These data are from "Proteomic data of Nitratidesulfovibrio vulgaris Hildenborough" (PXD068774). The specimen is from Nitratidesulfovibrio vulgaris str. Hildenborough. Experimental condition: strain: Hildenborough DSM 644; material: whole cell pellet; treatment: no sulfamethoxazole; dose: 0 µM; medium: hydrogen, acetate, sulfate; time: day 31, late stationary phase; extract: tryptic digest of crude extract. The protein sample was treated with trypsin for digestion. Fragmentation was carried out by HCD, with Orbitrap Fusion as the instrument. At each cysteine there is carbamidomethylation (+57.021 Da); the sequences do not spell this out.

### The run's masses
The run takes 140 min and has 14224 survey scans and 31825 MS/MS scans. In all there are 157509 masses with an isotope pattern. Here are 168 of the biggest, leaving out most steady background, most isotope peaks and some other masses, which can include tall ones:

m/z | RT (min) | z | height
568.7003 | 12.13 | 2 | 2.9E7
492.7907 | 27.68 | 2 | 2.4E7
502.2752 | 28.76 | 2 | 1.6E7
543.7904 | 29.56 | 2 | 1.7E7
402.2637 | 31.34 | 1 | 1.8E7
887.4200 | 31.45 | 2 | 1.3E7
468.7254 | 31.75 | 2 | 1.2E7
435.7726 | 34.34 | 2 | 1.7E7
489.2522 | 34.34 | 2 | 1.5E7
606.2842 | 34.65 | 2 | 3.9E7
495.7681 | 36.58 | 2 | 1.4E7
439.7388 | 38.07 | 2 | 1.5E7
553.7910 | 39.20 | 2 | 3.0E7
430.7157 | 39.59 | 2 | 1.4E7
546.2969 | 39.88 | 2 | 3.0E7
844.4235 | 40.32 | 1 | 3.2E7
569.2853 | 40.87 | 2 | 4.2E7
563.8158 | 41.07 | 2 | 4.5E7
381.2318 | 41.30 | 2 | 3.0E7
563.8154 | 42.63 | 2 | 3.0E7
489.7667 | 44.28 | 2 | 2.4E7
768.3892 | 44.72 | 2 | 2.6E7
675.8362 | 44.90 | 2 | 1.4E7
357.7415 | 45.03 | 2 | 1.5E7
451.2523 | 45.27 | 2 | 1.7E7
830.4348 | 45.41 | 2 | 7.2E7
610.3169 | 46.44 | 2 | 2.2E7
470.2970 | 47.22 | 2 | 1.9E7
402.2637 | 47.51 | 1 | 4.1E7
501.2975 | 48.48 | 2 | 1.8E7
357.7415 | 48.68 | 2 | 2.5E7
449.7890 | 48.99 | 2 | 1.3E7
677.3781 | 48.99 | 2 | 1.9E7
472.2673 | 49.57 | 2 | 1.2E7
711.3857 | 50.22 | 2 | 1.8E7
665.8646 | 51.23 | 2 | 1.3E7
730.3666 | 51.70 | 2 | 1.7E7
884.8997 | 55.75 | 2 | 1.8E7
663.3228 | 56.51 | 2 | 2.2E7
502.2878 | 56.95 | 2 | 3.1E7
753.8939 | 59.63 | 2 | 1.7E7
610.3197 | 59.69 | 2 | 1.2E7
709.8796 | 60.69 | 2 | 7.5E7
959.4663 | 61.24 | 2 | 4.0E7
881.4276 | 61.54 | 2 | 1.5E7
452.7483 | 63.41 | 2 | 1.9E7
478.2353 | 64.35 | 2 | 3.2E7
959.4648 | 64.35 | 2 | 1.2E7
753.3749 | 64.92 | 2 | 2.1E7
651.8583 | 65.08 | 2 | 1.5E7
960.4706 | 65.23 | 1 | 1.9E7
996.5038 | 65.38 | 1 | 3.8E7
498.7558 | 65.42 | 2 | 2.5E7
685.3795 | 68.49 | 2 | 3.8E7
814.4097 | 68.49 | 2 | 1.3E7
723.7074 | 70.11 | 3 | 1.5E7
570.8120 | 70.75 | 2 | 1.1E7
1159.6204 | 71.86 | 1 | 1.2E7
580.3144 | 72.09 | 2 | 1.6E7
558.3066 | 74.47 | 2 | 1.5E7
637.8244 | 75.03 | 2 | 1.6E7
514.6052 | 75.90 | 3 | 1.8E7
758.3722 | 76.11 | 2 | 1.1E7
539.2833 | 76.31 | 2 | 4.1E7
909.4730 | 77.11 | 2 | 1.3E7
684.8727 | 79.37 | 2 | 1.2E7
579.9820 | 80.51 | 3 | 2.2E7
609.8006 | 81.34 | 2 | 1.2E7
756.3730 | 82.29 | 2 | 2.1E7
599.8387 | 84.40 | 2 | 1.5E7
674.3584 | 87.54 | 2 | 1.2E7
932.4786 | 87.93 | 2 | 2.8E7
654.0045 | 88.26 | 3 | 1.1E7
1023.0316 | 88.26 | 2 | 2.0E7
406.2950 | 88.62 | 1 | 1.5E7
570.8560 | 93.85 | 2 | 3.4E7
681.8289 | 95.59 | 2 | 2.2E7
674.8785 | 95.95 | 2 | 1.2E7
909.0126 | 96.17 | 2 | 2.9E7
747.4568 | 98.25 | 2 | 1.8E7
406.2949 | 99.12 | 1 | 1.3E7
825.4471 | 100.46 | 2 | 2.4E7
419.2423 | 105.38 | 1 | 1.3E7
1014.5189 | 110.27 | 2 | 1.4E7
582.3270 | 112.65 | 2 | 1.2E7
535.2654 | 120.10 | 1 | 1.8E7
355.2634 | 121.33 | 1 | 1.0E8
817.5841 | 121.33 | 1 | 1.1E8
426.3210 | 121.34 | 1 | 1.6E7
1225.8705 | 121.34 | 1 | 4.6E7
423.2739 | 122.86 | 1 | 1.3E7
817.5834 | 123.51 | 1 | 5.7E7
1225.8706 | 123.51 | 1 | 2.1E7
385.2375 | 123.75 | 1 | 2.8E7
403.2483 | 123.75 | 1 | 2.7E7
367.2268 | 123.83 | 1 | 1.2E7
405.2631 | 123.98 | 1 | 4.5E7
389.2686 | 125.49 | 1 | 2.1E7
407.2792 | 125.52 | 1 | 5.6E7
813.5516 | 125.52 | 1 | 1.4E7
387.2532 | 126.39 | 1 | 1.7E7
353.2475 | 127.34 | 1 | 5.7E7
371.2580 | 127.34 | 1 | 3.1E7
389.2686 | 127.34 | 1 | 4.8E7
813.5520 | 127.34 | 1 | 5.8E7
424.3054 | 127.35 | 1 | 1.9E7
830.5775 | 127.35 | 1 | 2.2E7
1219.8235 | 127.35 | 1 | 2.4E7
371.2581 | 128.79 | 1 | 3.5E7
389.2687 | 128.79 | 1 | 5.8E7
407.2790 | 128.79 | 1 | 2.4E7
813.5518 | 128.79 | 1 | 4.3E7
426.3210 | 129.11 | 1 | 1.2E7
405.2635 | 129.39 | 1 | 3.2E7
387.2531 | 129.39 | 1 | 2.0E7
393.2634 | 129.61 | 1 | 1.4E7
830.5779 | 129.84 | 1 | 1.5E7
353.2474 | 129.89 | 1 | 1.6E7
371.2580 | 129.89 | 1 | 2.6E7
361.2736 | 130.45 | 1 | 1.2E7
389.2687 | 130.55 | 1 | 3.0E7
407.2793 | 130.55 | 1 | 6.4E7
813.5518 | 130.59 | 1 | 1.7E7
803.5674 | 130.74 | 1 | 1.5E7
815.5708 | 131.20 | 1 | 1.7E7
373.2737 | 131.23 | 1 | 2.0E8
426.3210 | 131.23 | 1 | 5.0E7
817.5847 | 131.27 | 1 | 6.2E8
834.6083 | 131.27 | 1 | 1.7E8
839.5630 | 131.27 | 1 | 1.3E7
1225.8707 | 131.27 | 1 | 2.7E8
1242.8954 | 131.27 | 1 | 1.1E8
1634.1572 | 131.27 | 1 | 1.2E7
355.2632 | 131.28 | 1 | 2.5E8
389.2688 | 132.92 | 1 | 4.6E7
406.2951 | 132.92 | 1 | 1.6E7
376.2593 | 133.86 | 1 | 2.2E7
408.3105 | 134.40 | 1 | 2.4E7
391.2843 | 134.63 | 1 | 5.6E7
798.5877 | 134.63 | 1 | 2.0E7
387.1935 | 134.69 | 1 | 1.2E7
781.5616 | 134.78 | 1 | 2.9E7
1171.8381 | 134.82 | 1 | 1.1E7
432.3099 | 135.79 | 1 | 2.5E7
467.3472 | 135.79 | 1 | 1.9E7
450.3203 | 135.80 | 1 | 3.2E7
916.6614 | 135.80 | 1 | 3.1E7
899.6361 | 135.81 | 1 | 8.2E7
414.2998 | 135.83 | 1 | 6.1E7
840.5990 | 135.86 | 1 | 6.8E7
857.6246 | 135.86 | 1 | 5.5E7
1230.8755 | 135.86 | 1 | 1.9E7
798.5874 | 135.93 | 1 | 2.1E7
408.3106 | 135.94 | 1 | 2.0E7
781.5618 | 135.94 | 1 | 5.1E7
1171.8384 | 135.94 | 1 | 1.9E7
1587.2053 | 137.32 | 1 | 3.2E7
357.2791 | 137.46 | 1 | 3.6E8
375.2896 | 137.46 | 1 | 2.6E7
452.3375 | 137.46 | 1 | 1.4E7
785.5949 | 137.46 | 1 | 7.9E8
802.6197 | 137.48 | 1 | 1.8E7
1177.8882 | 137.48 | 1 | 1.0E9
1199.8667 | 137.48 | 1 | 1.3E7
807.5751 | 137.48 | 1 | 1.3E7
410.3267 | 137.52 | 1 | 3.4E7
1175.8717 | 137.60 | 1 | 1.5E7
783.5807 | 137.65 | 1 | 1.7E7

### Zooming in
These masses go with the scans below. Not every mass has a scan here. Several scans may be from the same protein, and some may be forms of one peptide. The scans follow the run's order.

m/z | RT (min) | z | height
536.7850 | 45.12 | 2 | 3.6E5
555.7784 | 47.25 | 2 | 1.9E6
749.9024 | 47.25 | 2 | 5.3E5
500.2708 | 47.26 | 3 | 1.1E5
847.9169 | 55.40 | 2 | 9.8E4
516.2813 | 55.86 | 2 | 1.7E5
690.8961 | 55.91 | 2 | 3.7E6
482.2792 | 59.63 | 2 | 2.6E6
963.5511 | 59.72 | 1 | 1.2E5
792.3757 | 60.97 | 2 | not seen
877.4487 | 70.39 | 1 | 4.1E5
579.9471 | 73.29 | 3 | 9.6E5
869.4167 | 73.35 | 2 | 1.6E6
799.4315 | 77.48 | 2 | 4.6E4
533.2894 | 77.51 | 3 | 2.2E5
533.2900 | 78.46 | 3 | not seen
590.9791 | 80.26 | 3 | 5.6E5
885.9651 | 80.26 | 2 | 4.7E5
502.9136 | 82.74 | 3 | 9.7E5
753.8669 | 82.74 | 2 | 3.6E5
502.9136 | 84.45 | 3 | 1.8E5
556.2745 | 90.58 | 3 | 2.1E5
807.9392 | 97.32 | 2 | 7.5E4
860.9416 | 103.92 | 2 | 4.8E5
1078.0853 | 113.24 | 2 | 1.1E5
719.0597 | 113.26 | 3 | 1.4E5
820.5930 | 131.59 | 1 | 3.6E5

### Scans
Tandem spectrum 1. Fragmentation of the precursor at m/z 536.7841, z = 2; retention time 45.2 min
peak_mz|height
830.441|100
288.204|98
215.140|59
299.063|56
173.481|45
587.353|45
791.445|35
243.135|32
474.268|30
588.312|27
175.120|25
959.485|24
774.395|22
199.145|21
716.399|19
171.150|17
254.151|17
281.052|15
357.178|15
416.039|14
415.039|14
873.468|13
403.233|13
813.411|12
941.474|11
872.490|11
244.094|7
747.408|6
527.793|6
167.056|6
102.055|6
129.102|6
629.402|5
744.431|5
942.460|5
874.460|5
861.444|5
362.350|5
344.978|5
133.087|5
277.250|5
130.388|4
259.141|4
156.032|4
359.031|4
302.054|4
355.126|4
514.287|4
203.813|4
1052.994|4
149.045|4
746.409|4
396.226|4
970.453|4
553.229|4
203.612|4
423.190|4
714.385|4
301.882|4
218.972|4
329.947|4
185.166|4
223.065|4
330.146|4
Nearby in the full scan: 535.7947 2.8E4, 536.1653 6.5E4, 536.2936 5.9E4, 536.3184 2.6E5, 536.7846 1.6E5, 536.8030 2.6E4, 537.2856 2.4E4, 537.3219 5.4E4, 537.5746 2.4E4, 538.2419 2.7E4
Potential peptides: {"LENELADLR": "99%"}
Peak labels:
175.120,y1 +R
288.204,y2 +L
403.233,y3 +D
474.268,y4 +A
587.353,y5 +L
716.399,y6 +E
830.441,y7 +N
959.485,y8 +E
243.135,b2 +LE
357.178,b3 +N
813.411,y7-NH3
941.474,y8-H2O
942.460,y8-NH3
215.140,a2
244.094,internal EN
102.055,imm(E)

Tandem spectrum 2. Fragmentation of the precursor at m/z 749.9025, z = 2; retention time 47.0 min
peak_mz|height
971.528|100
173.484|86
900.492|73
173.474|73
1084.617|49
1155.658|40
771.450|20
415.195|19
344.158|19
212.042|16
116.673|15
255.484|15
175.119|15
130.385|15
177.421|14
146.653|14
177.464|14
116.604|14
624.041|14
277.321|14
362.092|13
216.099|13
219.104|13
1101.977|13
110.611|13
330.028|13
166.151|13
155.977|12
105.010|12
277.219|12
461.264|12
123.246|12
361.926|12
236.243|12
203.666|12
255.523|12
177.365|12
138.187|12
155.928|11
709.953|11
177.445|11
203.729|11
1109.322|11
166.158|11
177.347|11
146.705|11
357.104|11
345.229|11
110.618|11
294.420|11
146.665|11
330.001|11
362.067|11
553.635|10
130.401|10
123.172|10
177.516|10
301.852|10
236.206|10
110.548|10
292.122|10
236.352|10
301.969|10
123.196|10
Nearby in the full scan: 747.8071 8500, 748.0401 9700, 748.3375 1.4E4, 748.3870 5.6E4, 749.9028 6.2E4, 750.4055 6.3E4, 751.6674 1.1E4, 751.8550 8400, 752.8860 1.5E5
Potential peptides: {"SQQALAEAQNIAVR": "99%"}
Peak labels:
175.119,y1 +R
345.229,y3 +AV
771.450,y7
900.492,y8 +E
971.528,y9 +A
1084.617,y10 +L
1155.658,y11 +A
216.099,b2 +SQ
344.158,b3 +Q
415.195,b4 +A

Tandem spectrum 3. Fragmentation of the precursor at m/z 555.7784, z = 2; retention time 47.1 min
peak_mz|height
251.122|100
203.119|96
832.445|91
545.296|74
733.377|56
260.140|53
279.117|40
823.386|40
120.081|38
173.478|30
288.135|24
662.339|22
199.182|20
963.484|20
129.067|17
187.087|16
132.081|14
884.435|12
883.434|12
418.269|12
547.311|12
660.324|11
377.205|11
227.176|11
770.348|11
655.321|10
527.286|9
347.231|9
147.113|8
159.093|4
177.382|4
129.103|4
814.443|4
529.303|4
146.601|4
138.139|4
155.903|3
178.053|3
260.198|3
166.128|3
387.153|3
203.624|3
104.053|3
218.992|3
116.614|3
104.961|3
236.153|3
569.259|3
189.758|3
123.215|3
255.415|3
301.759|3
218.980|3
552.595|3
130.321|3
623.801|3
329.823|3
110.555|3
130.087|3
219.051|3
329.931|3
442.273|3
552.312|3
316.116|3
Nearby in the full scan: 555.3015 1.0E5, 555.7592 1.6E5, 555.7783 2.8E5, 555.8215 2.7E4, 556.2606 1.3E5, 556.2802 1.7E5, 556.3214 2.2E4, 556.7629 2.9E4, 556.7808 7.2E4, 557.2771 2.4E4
Potential peptides: {"MDIGK[+42.0106]FTEK": "70%", "[+42.0106]-MDIGKFTEK": "10%"}
Peak labels for the leading candidate:
147.113,y1 +K
377.205,y3 +TE
129.103,y1-H2O
130.087,y1-NH3
733.377,y6-H2O
104.053,imm(M)
120.081,imm(F)

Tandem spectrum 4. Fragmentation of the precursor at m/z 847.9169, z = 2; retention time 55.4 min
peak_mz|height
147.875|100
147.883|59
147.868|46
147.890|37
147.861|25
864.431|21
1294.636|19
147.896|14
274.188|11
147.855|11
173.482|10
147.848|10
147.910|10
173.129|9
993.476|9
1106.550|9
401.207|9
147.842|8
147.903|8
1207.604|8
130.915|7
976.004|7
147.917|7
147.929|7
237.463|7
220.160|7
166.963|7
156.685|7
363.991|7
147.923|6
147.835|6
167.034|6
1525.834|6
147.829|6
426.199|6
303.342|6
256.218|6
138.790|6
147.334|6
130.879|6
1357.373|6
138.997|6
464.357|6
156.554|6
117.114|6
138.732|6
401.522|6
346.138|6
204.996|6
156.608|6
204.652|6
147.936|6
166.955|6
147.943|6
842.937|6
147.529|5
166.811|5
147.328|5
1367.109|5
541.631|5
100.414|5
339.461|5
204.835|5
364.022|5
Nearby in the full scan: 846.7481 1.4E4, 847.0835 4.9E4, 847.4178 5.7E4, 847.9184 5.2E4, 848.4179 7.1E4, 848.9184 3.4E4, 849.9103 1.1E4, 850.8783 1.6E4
Potential peptides: {"LDATSTLETCTIDVR": "90%"}
Peak labels:
274.188,y2 +VR
864.431,y7
993.476,y8 +E
1106.550,y9 +L
1207.604,y10 +T
1294.636,y11 +S
401.207,b4

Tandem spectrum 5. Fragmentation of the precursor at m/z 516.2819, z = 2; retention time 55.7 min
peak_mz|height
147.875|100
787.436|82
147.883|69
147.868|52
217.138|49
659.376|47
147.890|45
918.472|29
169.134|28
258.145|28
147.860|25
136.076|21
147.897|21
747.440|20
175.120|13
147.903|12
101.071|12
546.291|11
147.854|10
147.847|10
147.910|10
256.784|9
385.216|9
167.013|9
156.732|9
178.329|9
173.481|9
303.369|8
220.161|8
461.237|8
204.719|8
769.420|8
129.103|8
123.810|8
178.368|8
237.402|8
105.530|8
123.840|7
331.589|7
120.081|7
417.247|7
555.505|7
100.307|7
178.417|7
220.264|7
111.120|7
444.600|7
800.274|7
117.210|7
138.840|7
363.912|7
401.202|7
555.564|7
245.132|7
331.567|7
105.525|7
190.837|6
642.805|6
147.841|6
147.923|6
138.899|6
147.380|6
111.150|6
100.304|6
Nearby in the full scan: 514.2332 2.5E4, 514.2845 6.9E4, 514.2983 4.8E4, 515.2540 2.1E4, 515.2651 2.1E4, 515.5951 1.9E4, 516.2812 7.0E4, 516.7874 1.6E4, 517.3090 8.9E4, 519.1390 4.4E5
Potential peptides: {"IMQLEIER": "99%"}
Peak labels:
175.120,y1 +R
417.247,y3 +IE
546.291,y4 +E
659.376,y5 +L
787.436,y6 +Q
918.472,y7 +M
245.132,b2 +IM
769.420,y6-H2O
385.216,y6-H2O^2
217.138,a2
101.071,imm(Q)

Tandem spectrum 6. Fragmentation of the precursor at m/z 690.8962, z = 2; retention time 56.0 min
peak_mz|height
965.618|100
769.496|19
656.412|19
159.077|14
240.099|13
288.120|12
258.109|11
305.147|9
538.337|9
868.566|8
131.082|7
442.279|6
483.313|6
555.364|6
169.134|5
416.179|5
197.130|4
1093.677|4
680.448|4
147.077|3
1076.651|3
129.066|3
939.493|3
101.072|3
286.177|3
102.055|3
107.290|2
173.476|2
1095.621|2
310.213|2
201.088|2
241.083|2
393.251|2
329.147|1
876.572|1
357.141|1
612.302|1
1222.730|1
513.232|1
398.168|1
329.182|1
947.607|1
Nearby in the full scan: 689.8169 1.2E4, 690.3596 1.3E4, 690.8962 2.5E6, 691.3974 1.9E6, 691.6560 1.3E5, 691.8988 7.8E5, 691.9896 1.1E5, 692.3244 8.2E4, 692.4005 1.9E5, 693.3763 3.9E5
Potential peptides: {"SAEQPVLTIRPVA": "99%"}
Peak labels:
286.177,y3 +PVA
442.279,y4 +R
555.364,y5 +I
656.412,y6 +T
769.496,y7 +L
868.566,y8 +V
965.618,y9 +P
483.313,y9^2
1093.677,y10 +Q
1222.730,y11 +E
159.077,b2 +SA
288.120,b3 +E
416.179,b4 +Q
513.232,b5 +P
612.302,b6 +V
1095.621,b10
538.337,y5-NH3
947.607,y9-H2O
1076.651,y10-NH3
398.168,b4-H2O
131.082,a2
169.134,internal PV-CO
197.130,internal PV
201.088,internal AE
240.099,internal EQ-H2O
258.109,internal EQ
310.213,internal PVL
329.147,internal AEQ
680.448,internal PVLTIR
101.072,imm(Q)
102.055,imm(E)

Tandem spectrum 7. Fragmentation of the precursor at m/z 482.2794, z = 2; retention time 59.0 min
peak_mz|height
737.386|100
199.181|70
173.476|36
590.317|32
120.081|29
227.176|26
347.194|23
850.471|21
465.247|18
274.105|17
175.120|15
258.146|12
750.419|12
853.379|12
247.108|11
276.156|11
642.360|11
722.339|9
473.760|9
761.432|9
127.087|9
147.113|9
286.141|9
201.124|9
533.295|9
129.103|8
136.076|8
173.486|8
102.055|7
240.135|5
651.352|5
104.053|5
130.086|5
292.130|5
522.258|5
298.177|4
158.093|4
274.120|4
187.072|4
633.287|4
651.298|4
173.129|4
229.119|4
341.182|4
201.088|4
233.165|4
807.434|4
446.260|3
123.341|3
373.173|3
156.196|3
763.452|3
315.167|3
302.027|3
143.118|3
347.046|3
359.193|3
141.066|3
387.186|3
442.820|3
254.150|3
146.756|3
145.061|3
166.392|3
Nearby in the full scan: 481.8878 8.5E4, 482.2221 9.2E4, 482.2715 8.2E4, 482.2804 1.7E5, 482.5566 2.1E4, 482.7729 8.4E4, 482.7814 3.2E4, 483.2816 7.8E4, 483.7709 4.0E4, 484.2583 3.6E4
Potential peptides: {"ILFGSVAEK": "99%"}
Peak labels:
147.113,y1 +K
276.156,y2 +E
347.194,y3 +A
446.260,y4 +V
533.295,y5 +S
590.317,y6 +G
737.386,y7 +F
850.471,y8 +L
227.176,b2 +IL
129.103,y1-H2O
130.086,y1-NH3
258.146,y2-H2O
199.181,a2
145.061,internal GS
201.088,internal AE
274.120,internal FGS-H2O
292.130,internal FGS
315.167,internal GSVA
102.055,imm(E)
120.081,imm(F)

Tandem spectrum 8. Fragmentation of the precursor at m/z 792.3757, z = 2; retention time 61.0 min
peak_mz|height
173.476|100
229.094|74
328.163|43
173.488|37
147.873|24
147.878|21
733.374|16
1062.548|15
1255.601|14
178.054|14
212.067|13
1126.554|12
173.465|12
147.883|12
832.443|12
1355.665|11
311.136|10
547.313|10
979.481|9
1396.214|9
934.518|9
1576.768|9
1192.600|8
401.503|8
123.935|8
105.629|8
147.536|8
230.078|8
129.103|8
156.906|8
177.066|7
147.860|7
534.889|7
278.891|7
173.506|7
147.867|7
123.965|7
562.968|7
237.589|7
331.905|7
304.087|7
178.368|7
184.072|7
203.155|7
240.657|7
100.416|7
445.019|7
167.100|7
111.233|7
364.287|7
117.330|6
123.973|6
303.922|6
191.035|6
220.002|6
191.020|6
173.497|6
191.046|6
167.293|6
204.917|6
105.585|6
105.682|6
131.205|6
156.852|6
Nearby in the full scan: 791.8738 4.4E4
Potential peptides: no peptide assigned
A peptide near this m/z would explain some peaks: NNVEFM[+15.9949]VADEASLK, 2+, precursor 791.87. Ions: b2 229.094, b3 328.163, y5 547.313, y7 733.374, y8 832.443, y9 979.481

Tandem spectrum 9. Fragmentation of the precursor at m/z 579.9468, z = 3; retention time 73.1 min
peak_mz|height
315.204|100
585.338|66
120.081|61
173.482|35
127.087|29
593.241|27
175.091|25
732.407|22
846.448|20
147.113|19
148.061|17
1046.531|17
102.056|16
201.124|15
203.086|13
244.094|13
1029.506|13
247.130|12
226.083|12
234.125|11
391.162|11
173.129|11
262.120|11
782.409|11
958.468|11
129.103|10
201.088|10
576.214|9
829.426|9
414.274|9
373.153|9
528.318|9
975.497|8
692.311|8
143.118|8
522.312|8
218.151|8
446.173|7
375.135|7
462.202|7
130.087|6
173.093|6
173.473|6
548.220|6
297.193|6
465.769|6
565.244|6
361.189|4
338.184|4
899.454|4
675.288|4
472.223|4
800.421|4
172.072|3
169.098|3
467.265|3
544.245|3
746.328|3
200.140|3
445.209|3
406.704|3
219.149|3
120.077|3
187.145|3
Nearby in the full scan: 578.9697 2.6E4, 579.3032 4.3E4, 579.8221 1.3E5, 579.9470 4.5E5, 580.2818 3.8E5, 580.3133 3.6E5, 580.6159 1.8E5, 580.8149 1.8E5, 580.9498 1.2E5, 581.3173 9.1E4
Potential peptides: {"AMENFVAENFGNVPAK": "99%"}
Peak labels:
147.113,y1 +K
218.151,y2 +A
315.204,y3 +P
414.274,y4 +V
528.318,y5 +N
585.338,y6 +G
732.407,y7 +F
846.448,y8 +N
975.497,y9 +E
1046.531,y10 +A
203.086,b2 +AM
446.173,b4 +EN
593.241,b5 +F
692.311,b6 +V
129.103,y1-H2O
130.087,y1-NH3
200.140,y2-H2O
201.124,y2-NH3
297.193,y3-H2O
829.426,y8-NH3
958.468,y9-NH3
1029.506,y10-NH3
576.214,b5-NH3
675.288,b6-NH3
746.328,b7-NH3
175.091,a2
565.244,a5
169.098,internal PA
172.072,internal GN
173.093,internal AE-CO
201.088,internal AE
226.083,internal EN-H2O
234.125,internal NF-CO
244.094,internal EN
262.120,internal NF
361.189,internal NFV
373.153,internal ENF-H2O
375.135,internal MEN
391.162,internal ENF
462.202,internal AENF
102.056,imm(E)
120.081,imm(F)

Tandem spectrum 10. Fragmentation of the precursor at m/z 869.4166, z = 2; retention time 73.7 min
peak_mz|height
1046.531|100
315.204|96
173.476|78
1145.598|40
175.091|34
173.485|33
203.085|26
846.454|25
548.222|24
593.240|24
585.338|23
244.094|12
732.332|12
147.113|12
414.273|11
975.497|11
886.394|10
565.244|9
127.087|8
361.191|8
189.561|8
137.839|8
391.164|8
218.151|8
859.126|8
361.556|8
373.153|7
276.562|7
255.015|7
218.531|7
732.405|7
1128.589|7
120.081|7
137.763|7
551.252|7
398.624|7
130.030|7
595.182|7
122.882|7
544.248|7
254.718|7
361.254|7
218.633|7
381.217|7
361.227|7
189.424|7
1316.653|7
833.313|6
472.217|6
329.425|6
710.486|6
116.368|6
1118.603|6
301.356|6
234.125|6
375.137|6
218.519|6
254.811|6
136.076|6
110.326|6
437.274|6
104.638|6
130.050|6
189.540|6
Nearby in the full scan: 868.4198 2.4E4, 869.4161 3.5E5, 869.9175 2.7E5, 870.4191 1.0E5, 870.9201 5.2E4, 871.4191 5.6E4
The same neutral mass as scan 9, at another charge. The peaks in common include that scan's y2, y3, y4, y6, y7, y8, y9 and y10.
Potential peptides: {"AMENFVAENFGNVPAK": "99%"}
Peak labels:
147.113,y1 +K
218.151,y2 +A
315.204,y3 +P
414.273,y4 +V
585.338,y6 +GN
732.405,y7 +F
846.454,y8 +N
975.497,y9 +E
1046.531,y10 +A
1145.598,y11 +V
203.085,b2 +AM
593.240,b5 +ENF
175.091,a2
565.244,a5
244.094,internal EN
361.191,internal NFV
373.153,internal ENF-H2O
375.137,internal MEN
391.164,internal ENF
120.081,imm(F)

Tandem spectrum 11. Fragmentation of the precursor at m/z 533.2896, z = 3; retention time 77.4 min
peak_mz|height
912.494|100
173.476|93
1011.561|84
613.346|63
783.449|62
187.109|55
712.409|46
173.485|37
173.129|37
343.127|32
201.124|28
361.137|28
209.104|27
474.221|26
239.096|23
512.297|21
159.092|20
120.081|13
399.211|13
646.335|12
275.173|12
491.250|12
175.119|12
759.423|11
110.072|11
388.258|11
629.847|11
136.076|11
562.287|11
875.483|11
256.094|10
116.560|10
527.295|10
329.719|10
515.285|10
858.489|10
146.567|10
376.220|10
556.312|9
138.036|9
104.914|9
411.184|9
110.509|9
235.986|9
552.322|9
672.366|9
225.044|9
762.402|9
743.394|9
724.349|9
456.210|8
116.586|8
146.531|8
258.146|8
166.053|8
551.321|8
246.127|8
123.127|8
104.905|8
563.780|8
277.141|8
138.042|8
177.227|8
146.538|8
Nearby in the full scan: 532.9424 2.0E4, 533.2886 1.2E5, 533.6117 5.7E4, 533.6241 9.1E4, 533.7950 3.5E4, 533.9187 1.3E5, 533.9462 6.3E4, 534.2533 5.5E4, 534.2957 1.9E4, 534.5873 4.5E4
Potential peptides: {"ISDSAIVEAVTLSHR": "99%"}
Peak labels:
175.119,y1 +R
399.211,y3 +SH
512.297,y4 +L
613.346,y5 +T
712.409,y6 +V
783.449,y7 +A
912.494,y8 +E
1011.561,y9 +V
201.124,b2 +IS
474.221,b5 +DSA
456.210,b5-H2O
173.129,a2
361.137,internal SDSA
110.072,imm(H)

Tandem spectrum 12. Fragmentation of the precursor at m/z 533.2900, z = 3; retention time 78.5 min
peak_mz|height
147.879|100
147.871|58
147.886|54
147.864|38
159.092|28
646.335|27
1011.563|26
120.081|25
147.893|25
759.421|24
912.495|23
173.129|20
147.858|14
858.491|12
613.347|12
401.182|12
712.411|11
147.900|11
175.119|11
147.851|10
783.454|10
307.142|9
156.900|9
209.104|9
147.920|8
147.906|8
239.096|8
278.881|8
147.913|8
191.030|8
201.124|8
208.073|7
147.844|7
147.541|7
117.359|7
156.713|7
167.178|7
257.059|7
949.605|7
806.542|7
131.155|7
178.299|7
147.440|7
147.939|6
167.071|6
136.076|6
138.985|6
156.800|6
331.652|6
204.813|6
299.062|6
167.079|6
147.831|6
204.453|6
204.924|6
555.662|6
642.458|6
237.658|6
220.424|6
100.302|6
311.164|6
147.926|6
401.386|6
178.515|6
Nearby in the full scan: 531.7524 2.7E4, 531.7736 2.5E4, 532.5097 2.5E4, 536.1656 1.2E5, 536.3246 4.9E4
Same precursor as scan 11. Shared peaks include scan 11's b2, y1, y5, y6, y7, y8 and y9.
Potential peptides: {"ISDSAIVEAVTLSHR": "90%"}
Peak labels:
175.119,y1 +R
613.347,y5
712.411,y6 +V
783.454,y7 +A
912.495,y8 +E
1011.563,y9 +V
201.124,b2 +IS
173.129,a2

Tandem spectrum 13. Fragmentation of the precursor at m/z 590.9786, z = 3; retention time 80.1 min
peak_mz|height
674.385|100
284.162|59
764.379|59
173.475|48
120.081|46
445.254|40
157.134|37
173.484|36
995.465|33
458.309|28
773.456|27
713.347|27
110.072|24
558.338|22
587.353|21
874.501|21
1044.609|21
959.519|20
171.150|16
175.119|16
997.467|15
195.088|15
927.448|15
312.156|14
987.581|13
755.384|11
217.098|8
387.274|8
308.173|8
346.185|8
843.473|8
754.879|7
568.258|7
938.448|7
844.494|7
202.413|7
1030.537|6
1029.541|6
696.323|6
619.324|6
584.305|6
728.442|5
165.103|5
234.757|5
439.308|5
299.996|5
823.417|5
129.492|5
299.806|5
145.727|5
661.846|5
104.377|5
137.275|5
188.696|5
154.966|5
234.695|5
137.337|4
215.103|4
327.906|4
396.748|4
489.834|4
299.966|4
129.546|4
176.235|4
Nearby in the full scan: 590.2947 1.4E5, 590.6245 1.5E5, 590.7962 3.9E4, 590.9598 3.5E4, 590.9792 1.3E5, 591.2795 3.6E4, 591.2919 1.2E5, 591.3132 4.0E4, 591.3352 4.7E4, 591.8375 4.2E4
Potential peptides: {"VVGQEEAVDAVSEAVLR": "99%"}
Peak labels:
175.119,y1 +R
387.274,y3 +VL
458.309,y4 +A
587.353,y5 +E
674.385,y6 +S
773.456,y7 +V
844.494,y8 +A
959.519,y9 +D
713.347,b7
927.448,b9 +VD
696.323,b7-NH3
171.150,a2
Probable second peptide in the scan: FNGEVGHDADGLIVNGR, 3+, precursor 590.62. Ions: y3 346.185, y4 445.254, y5 558.338, y7 728.442, y8 843.473, y10 1029.541

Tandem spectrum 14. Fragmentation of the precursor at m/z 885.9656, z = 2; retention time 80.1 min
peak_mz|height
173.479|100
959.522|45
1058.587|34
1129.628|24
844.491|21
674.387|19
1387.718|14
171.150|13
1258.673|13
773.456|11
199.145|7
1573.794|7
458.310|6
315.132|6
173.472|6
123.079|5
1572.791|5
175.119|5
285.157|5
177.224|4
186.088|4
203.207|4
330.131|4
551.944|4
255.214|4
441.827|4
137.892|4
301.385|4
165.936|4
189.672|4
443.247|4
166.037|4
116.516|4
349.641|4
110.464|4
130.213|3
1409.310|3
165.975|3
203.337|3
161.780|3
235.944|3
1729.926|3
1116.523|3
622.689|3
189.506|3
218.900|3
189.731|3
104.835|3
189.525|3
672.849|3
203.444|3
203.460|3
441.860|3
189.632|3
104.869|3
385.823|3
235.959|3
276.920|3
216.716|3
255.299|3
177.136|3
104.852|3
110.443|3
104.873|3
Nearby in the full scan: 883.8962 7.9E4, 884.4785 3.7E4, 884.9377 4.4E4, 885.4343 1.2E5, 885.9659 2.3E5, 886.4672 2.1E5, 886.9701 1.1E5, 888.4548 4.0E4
Same neutral mass as scan 13, in a different charge state and at about the same time. Shared peaks include that scan's y1, y4, y6, y7, y8 and y9.
Potential peptides: {"VVGQEEAVDAVSEAVLR": "99%"}
Peak labels:
175.119,y1 +R
458.310,y4 +AVL
674.387,y6 +SE
773.456,y7 +V
844.491,y8 +A
959.522,y9 +D
1058.587,y10 +V
1129.628,y11 +A
1258.673,y12 +E
1387.718,y13 +E
1572.791,y15 +GQ
199.145,b2 +VV
171.150,a2
186.088,internal GQ
285.157,internal VGQ
315.132,internal GQE
330.131,internal EEA
1573.794,y15 13C

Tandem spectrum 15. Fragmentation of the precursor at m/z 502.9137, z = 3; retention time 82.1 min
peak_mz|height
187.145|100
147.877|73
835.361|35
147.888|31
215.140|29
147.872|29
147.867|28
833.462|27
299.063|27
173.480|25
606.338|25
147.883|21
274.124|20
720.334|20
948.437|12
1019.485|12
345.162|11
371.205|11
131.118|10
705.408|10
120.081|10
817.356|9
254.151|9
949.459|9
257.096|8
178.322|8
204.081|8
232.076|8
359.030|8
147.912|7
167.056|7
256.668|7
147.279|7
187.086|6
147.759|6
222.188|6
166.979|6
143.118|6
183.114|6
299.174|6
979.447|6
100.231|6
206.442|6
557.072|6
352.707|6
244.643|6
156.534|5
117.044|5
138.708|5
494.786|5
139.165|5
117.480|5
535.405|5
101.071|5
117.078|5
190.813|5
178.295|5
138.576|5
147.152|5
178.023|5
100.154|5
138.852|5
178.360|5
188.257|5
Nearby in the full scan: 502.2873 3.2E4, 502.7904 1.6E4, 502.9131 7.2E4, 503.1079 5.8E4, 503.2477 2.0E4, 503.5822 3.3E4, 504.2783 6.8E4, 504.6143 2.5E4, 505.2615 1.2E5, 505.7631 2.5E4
Potential peptides: {"TILCAIDFSDHSK": "99%"}
Peak labels:
371.205,y3 +HSK
720.334,y6 +FSD
835.361,y7 +D
948.437,y8 +I
1019.485,y9 +A
215.140,b2 +TI
817.356,y7-H2O
187.145,a2
345.162,internal LCA
120.081,imm(F)

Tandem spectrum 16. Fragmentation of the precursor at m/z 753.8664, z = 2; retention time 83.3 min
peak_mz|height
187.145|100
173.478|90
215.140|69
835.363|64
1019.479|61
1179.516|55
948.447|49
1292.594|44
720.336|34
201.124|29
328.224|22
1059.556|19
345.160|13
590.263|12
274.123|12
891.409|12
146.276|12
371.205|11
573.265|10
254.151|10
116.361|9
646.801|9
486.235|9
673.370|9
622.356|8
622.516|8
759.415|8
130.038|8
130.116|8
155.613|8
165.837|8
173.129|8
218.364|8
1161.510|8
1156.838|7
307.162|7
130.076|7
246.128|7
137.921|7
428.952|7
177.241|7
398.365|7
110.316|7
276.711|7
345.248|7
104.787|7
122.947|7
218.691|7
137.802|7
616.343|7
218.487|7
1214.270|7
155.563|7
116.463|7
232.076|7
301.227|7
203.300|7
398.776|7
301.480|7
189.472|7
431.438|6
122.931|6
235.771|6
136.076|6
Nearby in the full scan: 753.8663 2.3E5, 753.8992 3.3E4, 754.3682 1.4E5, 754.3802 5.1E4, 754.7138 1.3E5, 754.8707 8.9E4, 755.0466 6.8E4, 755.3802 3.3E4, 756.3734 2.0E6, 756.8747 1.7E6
Same neutral mass as scan 15, in a different charge state. Shared peaks include scan 15's b2, y3, y6, y7, y8 and y9.
Potential peptides: {"TILCAIDFSDHSK": "99%"}
Peak labels:
371.205,y3 +HSK
486.235,y4 +D
573.265,y5 +S
720.336,y6 +F
835.363,y7 +D
948.447,y8 +I
1019.479,y9 +A
1179.516,y10 +C
590.263,y10^2
1292.594,y11 +L
646.801,y11^2
215.140,b2 +TI
328.224,b3 +L
1161.510,y10-H2O
187.145,a2
232.076,internal CA
246.128,internal LC-CO
274.123,internal LC
345.160,internal LCA

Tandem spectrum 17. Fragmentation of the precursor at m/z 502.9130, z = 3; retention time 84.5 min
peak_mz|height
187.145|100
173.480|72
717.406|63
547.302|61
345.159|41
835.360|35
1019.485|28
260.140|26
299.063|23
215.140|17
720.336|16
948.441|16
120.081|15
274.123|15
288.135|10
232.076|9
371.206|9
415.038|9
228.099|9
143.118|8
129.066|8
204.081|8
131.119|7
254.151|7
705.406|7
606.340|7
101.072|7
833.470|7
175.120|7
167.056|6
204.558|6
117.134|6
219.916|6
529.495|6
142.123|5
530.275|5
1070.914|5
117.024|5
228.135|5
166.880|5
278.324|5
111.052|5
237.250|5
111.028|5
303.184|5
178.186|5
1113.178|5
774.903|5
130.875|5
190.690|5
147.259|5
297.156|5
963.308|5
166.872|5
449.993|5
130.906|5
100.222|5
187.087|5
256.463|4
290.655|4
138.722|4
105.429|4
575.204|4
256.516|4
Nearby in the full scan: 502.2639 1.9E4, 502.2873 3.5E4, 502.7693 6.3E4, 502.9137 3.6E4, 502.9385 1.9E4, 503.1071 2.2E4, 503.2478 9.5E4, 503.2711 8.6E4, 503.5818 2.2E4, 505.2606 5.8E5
Same neutral mass as scan 16, at another charge. The peaks in common include scan 16's b2, y3, y6, y7, y8 and y9.
Potential peptides: {"TILCAIDFSDHSK": "99%"}
Peak labels:
371.206,y3 +HSK
720.336,y6 +FSD
835.360,y7 +D
948.441,y8 +I
1019.485,y9 +A
215.140,b2 +TI
187.145,a2
345.159,internal LCA
120.081,imm(F)

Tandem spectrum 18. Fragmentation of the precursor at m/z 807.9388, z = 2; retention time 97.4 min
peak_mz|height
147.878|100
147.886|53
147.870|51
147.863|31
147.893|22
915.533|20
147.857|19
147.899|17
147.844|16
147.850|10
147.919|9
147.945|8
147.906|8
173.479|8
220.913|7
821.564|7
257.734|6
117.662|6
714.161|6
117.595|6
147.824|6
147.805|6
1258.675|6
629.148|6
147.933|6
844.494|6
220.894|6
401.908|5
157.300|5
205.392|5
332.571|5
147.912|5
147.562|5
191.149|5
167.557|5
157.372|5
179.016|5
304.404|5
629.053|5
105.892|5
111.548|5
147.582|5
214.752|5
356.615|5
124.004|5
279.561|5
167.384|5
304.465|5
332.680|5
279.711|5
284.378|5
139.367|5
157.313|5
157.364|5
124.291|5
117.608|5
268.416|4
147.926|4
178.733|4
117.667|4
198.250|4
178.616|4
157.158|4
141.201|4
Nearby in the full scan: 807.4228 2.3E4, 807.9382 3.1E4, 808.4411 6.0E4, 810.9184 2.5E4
Potential peptides: {"ATLADDIATLDLNIR": "60%"}
Peak labels:
844.494,y7
915.533,y8 +A
1258.675,y11 +DDI

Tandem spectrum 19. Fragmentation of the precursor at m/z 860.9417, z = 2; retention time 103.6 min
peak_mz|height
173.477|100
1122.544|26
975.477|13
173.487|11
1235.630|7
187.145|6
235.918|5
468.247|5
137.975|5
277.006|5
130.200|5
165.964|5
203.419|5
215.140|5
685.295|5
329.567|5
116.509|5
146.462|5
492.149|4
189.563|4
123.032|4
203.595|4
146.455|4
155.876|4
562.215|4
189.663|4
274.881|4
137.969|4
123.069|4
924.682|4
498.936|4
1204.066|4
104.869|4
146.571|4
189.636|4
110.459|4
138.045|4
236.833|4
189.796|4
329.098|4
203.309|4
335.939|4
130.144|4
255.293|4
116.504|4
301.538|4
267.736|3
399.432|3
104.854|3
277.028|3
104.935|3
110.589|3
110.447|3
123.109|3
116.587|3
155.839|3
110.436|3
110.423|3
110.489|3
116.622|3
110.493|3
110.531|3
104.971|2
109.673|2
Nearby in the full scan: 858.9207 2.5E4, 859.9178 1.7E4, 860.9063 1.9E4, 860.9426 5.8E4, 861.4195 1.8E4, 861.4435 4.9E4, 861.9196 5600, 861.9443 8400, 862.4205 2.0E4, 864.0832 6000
Potential peptides: {"TLAEALFDTEENIVR": "90%"}
Peak labels:
975.477,y8
1122.544,y9 +F
1235.630,y10 +L
215.140,b2 +TL
468.247,b5-H2O
187.145,a2

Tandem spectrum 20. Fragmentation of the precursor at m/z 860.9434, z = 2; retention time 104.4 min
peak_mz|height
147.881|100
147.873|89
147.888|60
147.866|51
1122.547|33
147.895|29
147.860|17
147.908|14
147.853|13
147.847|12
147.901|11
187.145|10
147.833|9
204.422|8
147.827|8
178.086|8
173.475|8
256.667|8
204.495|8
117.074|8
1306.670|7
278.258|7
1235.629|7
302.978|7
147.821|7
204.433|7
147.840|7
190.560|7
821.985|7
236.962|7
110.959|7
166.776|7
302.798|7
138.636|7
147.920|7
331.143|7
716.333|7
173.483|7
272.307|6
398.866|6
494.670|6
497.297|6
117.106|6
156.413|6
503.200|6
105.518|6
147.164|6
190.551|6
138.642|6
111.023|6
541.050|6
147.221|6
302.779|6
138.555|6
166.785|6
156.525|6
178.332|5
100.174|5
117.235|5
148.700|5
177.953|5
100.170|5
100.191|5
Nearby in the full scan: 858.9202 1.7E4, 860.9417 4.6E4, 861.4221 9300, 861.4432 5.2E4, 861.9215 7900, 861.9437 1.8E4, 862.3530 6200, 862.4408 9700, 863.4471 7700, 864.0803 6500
Potential peptides: {"TLAEALFDTEENIVR": "60%"}
Peak labels:
1122.547,y9
1235.629,y10 +L
1306.670,y11 +A
187.145,a2

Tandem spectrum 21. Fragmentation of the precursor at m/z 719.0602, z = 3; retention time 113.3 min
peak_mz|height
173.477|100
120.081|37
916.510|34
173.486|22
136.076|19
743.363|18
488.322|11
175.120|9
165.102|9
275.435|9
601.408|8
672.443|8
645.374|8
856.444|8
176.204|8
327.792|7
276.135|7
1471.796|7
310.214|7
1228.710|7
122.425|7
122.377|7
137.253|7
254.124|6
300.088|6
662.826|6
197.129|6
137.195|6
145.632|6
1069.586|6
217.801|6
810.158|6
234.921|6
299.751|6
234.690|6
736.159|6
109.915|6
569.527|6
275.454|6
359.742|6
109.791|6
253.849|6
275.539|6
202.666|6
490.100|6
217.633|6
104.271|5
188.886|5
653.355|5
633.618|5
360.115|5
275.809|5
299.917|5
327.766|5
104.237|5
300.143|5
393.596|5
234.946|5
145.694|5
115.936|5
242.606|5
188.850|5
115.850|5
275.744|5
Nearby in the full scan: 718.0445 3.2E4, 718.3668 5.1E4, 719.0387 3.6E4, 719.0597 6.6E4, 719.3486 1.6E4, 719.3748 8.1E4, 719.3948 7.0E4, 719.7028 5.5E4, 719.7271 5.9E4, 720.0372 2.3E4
Potential peptides: {"FQPVLVDEPTIEDAISILR": "90%"}
Peak labels:
175.120,y1 +R
488.322,y4 +SIL
601.408,y5 +I
672.443,y6 +A
916.510,y8 +ED
276.135,b2 +FQ
120.081,imm(F)

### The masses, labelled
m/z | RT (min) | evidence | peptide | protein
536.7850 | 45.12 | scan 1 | LENELADLR | clpB
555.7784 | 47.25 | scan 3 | MDIGK[+42.0106]FTEK (uncertain) | clpB, if the peptide is right
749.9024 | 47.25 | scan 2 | SQQALAEAQNIAVR | clpB
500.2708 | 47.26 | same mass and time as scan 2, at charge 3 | SQQALAEAQNIAVR | clpB
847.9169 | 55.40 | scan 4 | LDATSTLETCTIDVR | DUF342 domain-containing protein (Q72ED7)
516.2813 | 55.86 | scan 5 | IMQLEIER | clpB
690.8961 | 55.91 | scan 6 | SAEQPVLTIRPVA | Universal stress protein (Q72D99)
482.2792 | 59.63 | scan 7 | ILFGSVAEK | Universal stress protein (Q72D99)
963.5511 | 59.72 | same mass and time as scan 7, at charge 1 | ILFGSVAEK | Universal stress protein (Q72D99)
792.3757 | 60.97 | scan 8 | no label | -
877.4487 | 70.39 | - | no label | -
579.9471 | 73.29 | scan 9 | AMENFVAENFGNVPAK | Universal stress protein (Q72D99)
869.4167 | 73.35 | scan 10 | AMENFVAENFGNVPAK | Universal stress protein (Q72D99)
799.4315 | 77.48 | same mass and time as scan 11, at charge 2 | ISDSAIVEAVTLSHR | clpB
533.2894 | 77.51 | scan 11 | ISDSAIVEAVTLSHR | clpB
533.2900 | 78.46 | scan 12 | ISDSAIVEAVTLSHR | clpB
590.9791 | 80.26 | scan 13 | VVGQEEAVDAVSEAVLR | clpB
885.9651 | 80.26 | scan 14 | VVGQEEAVDAVSEAVLR | clpB
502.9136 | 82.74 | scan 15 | TILCAIDFSDHSK | Universal stress protein (Q72D99)
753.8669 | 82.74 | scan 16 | TILCAIDFSDHSK | Universal stress protein (Q72D99)
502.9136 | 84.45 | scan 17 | TILCAIDFSDHSK | Universal stress protein (Q72D99)
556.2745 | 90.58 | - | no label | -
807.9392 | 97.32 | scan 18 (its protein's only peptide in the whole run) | ATLADDIATLDLNIR (uncertain) | B12 binding domain protein/radical SAM domain protein (Q726U0), if the peptide is right (rests on one peptide)
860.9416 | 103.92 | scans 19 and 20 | TLAEALFDTEENIVR | clpB
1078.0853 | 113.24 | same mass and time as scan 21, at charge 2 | FQPVLVDEPTIEDAISILR | clpB
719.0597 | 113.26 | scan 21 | FQPVLVDEPTIEDAISILR | clpB
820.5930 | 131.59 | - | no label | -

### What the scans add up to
- Scans 1, 2, 5, 11, 12, 13, 14, 19 and 21: 7 peptides of Chaperone protein ClpB (clpB, Q72AW6). These scans cover residues 10-23, 338-356, 370-384, 424-431, 449-457, 575-591 and 622-636 of its 865 residues. Scans 3 and 20 may belong here too.
- Scans 6, 7, 9, 10, 15, 16 and 17: 4 peptides of Universal stress protein (DVU_1030, Q72D99). These scans cover residues 6-18, 71-86, 123-131 and 135-147 of its 147 residues.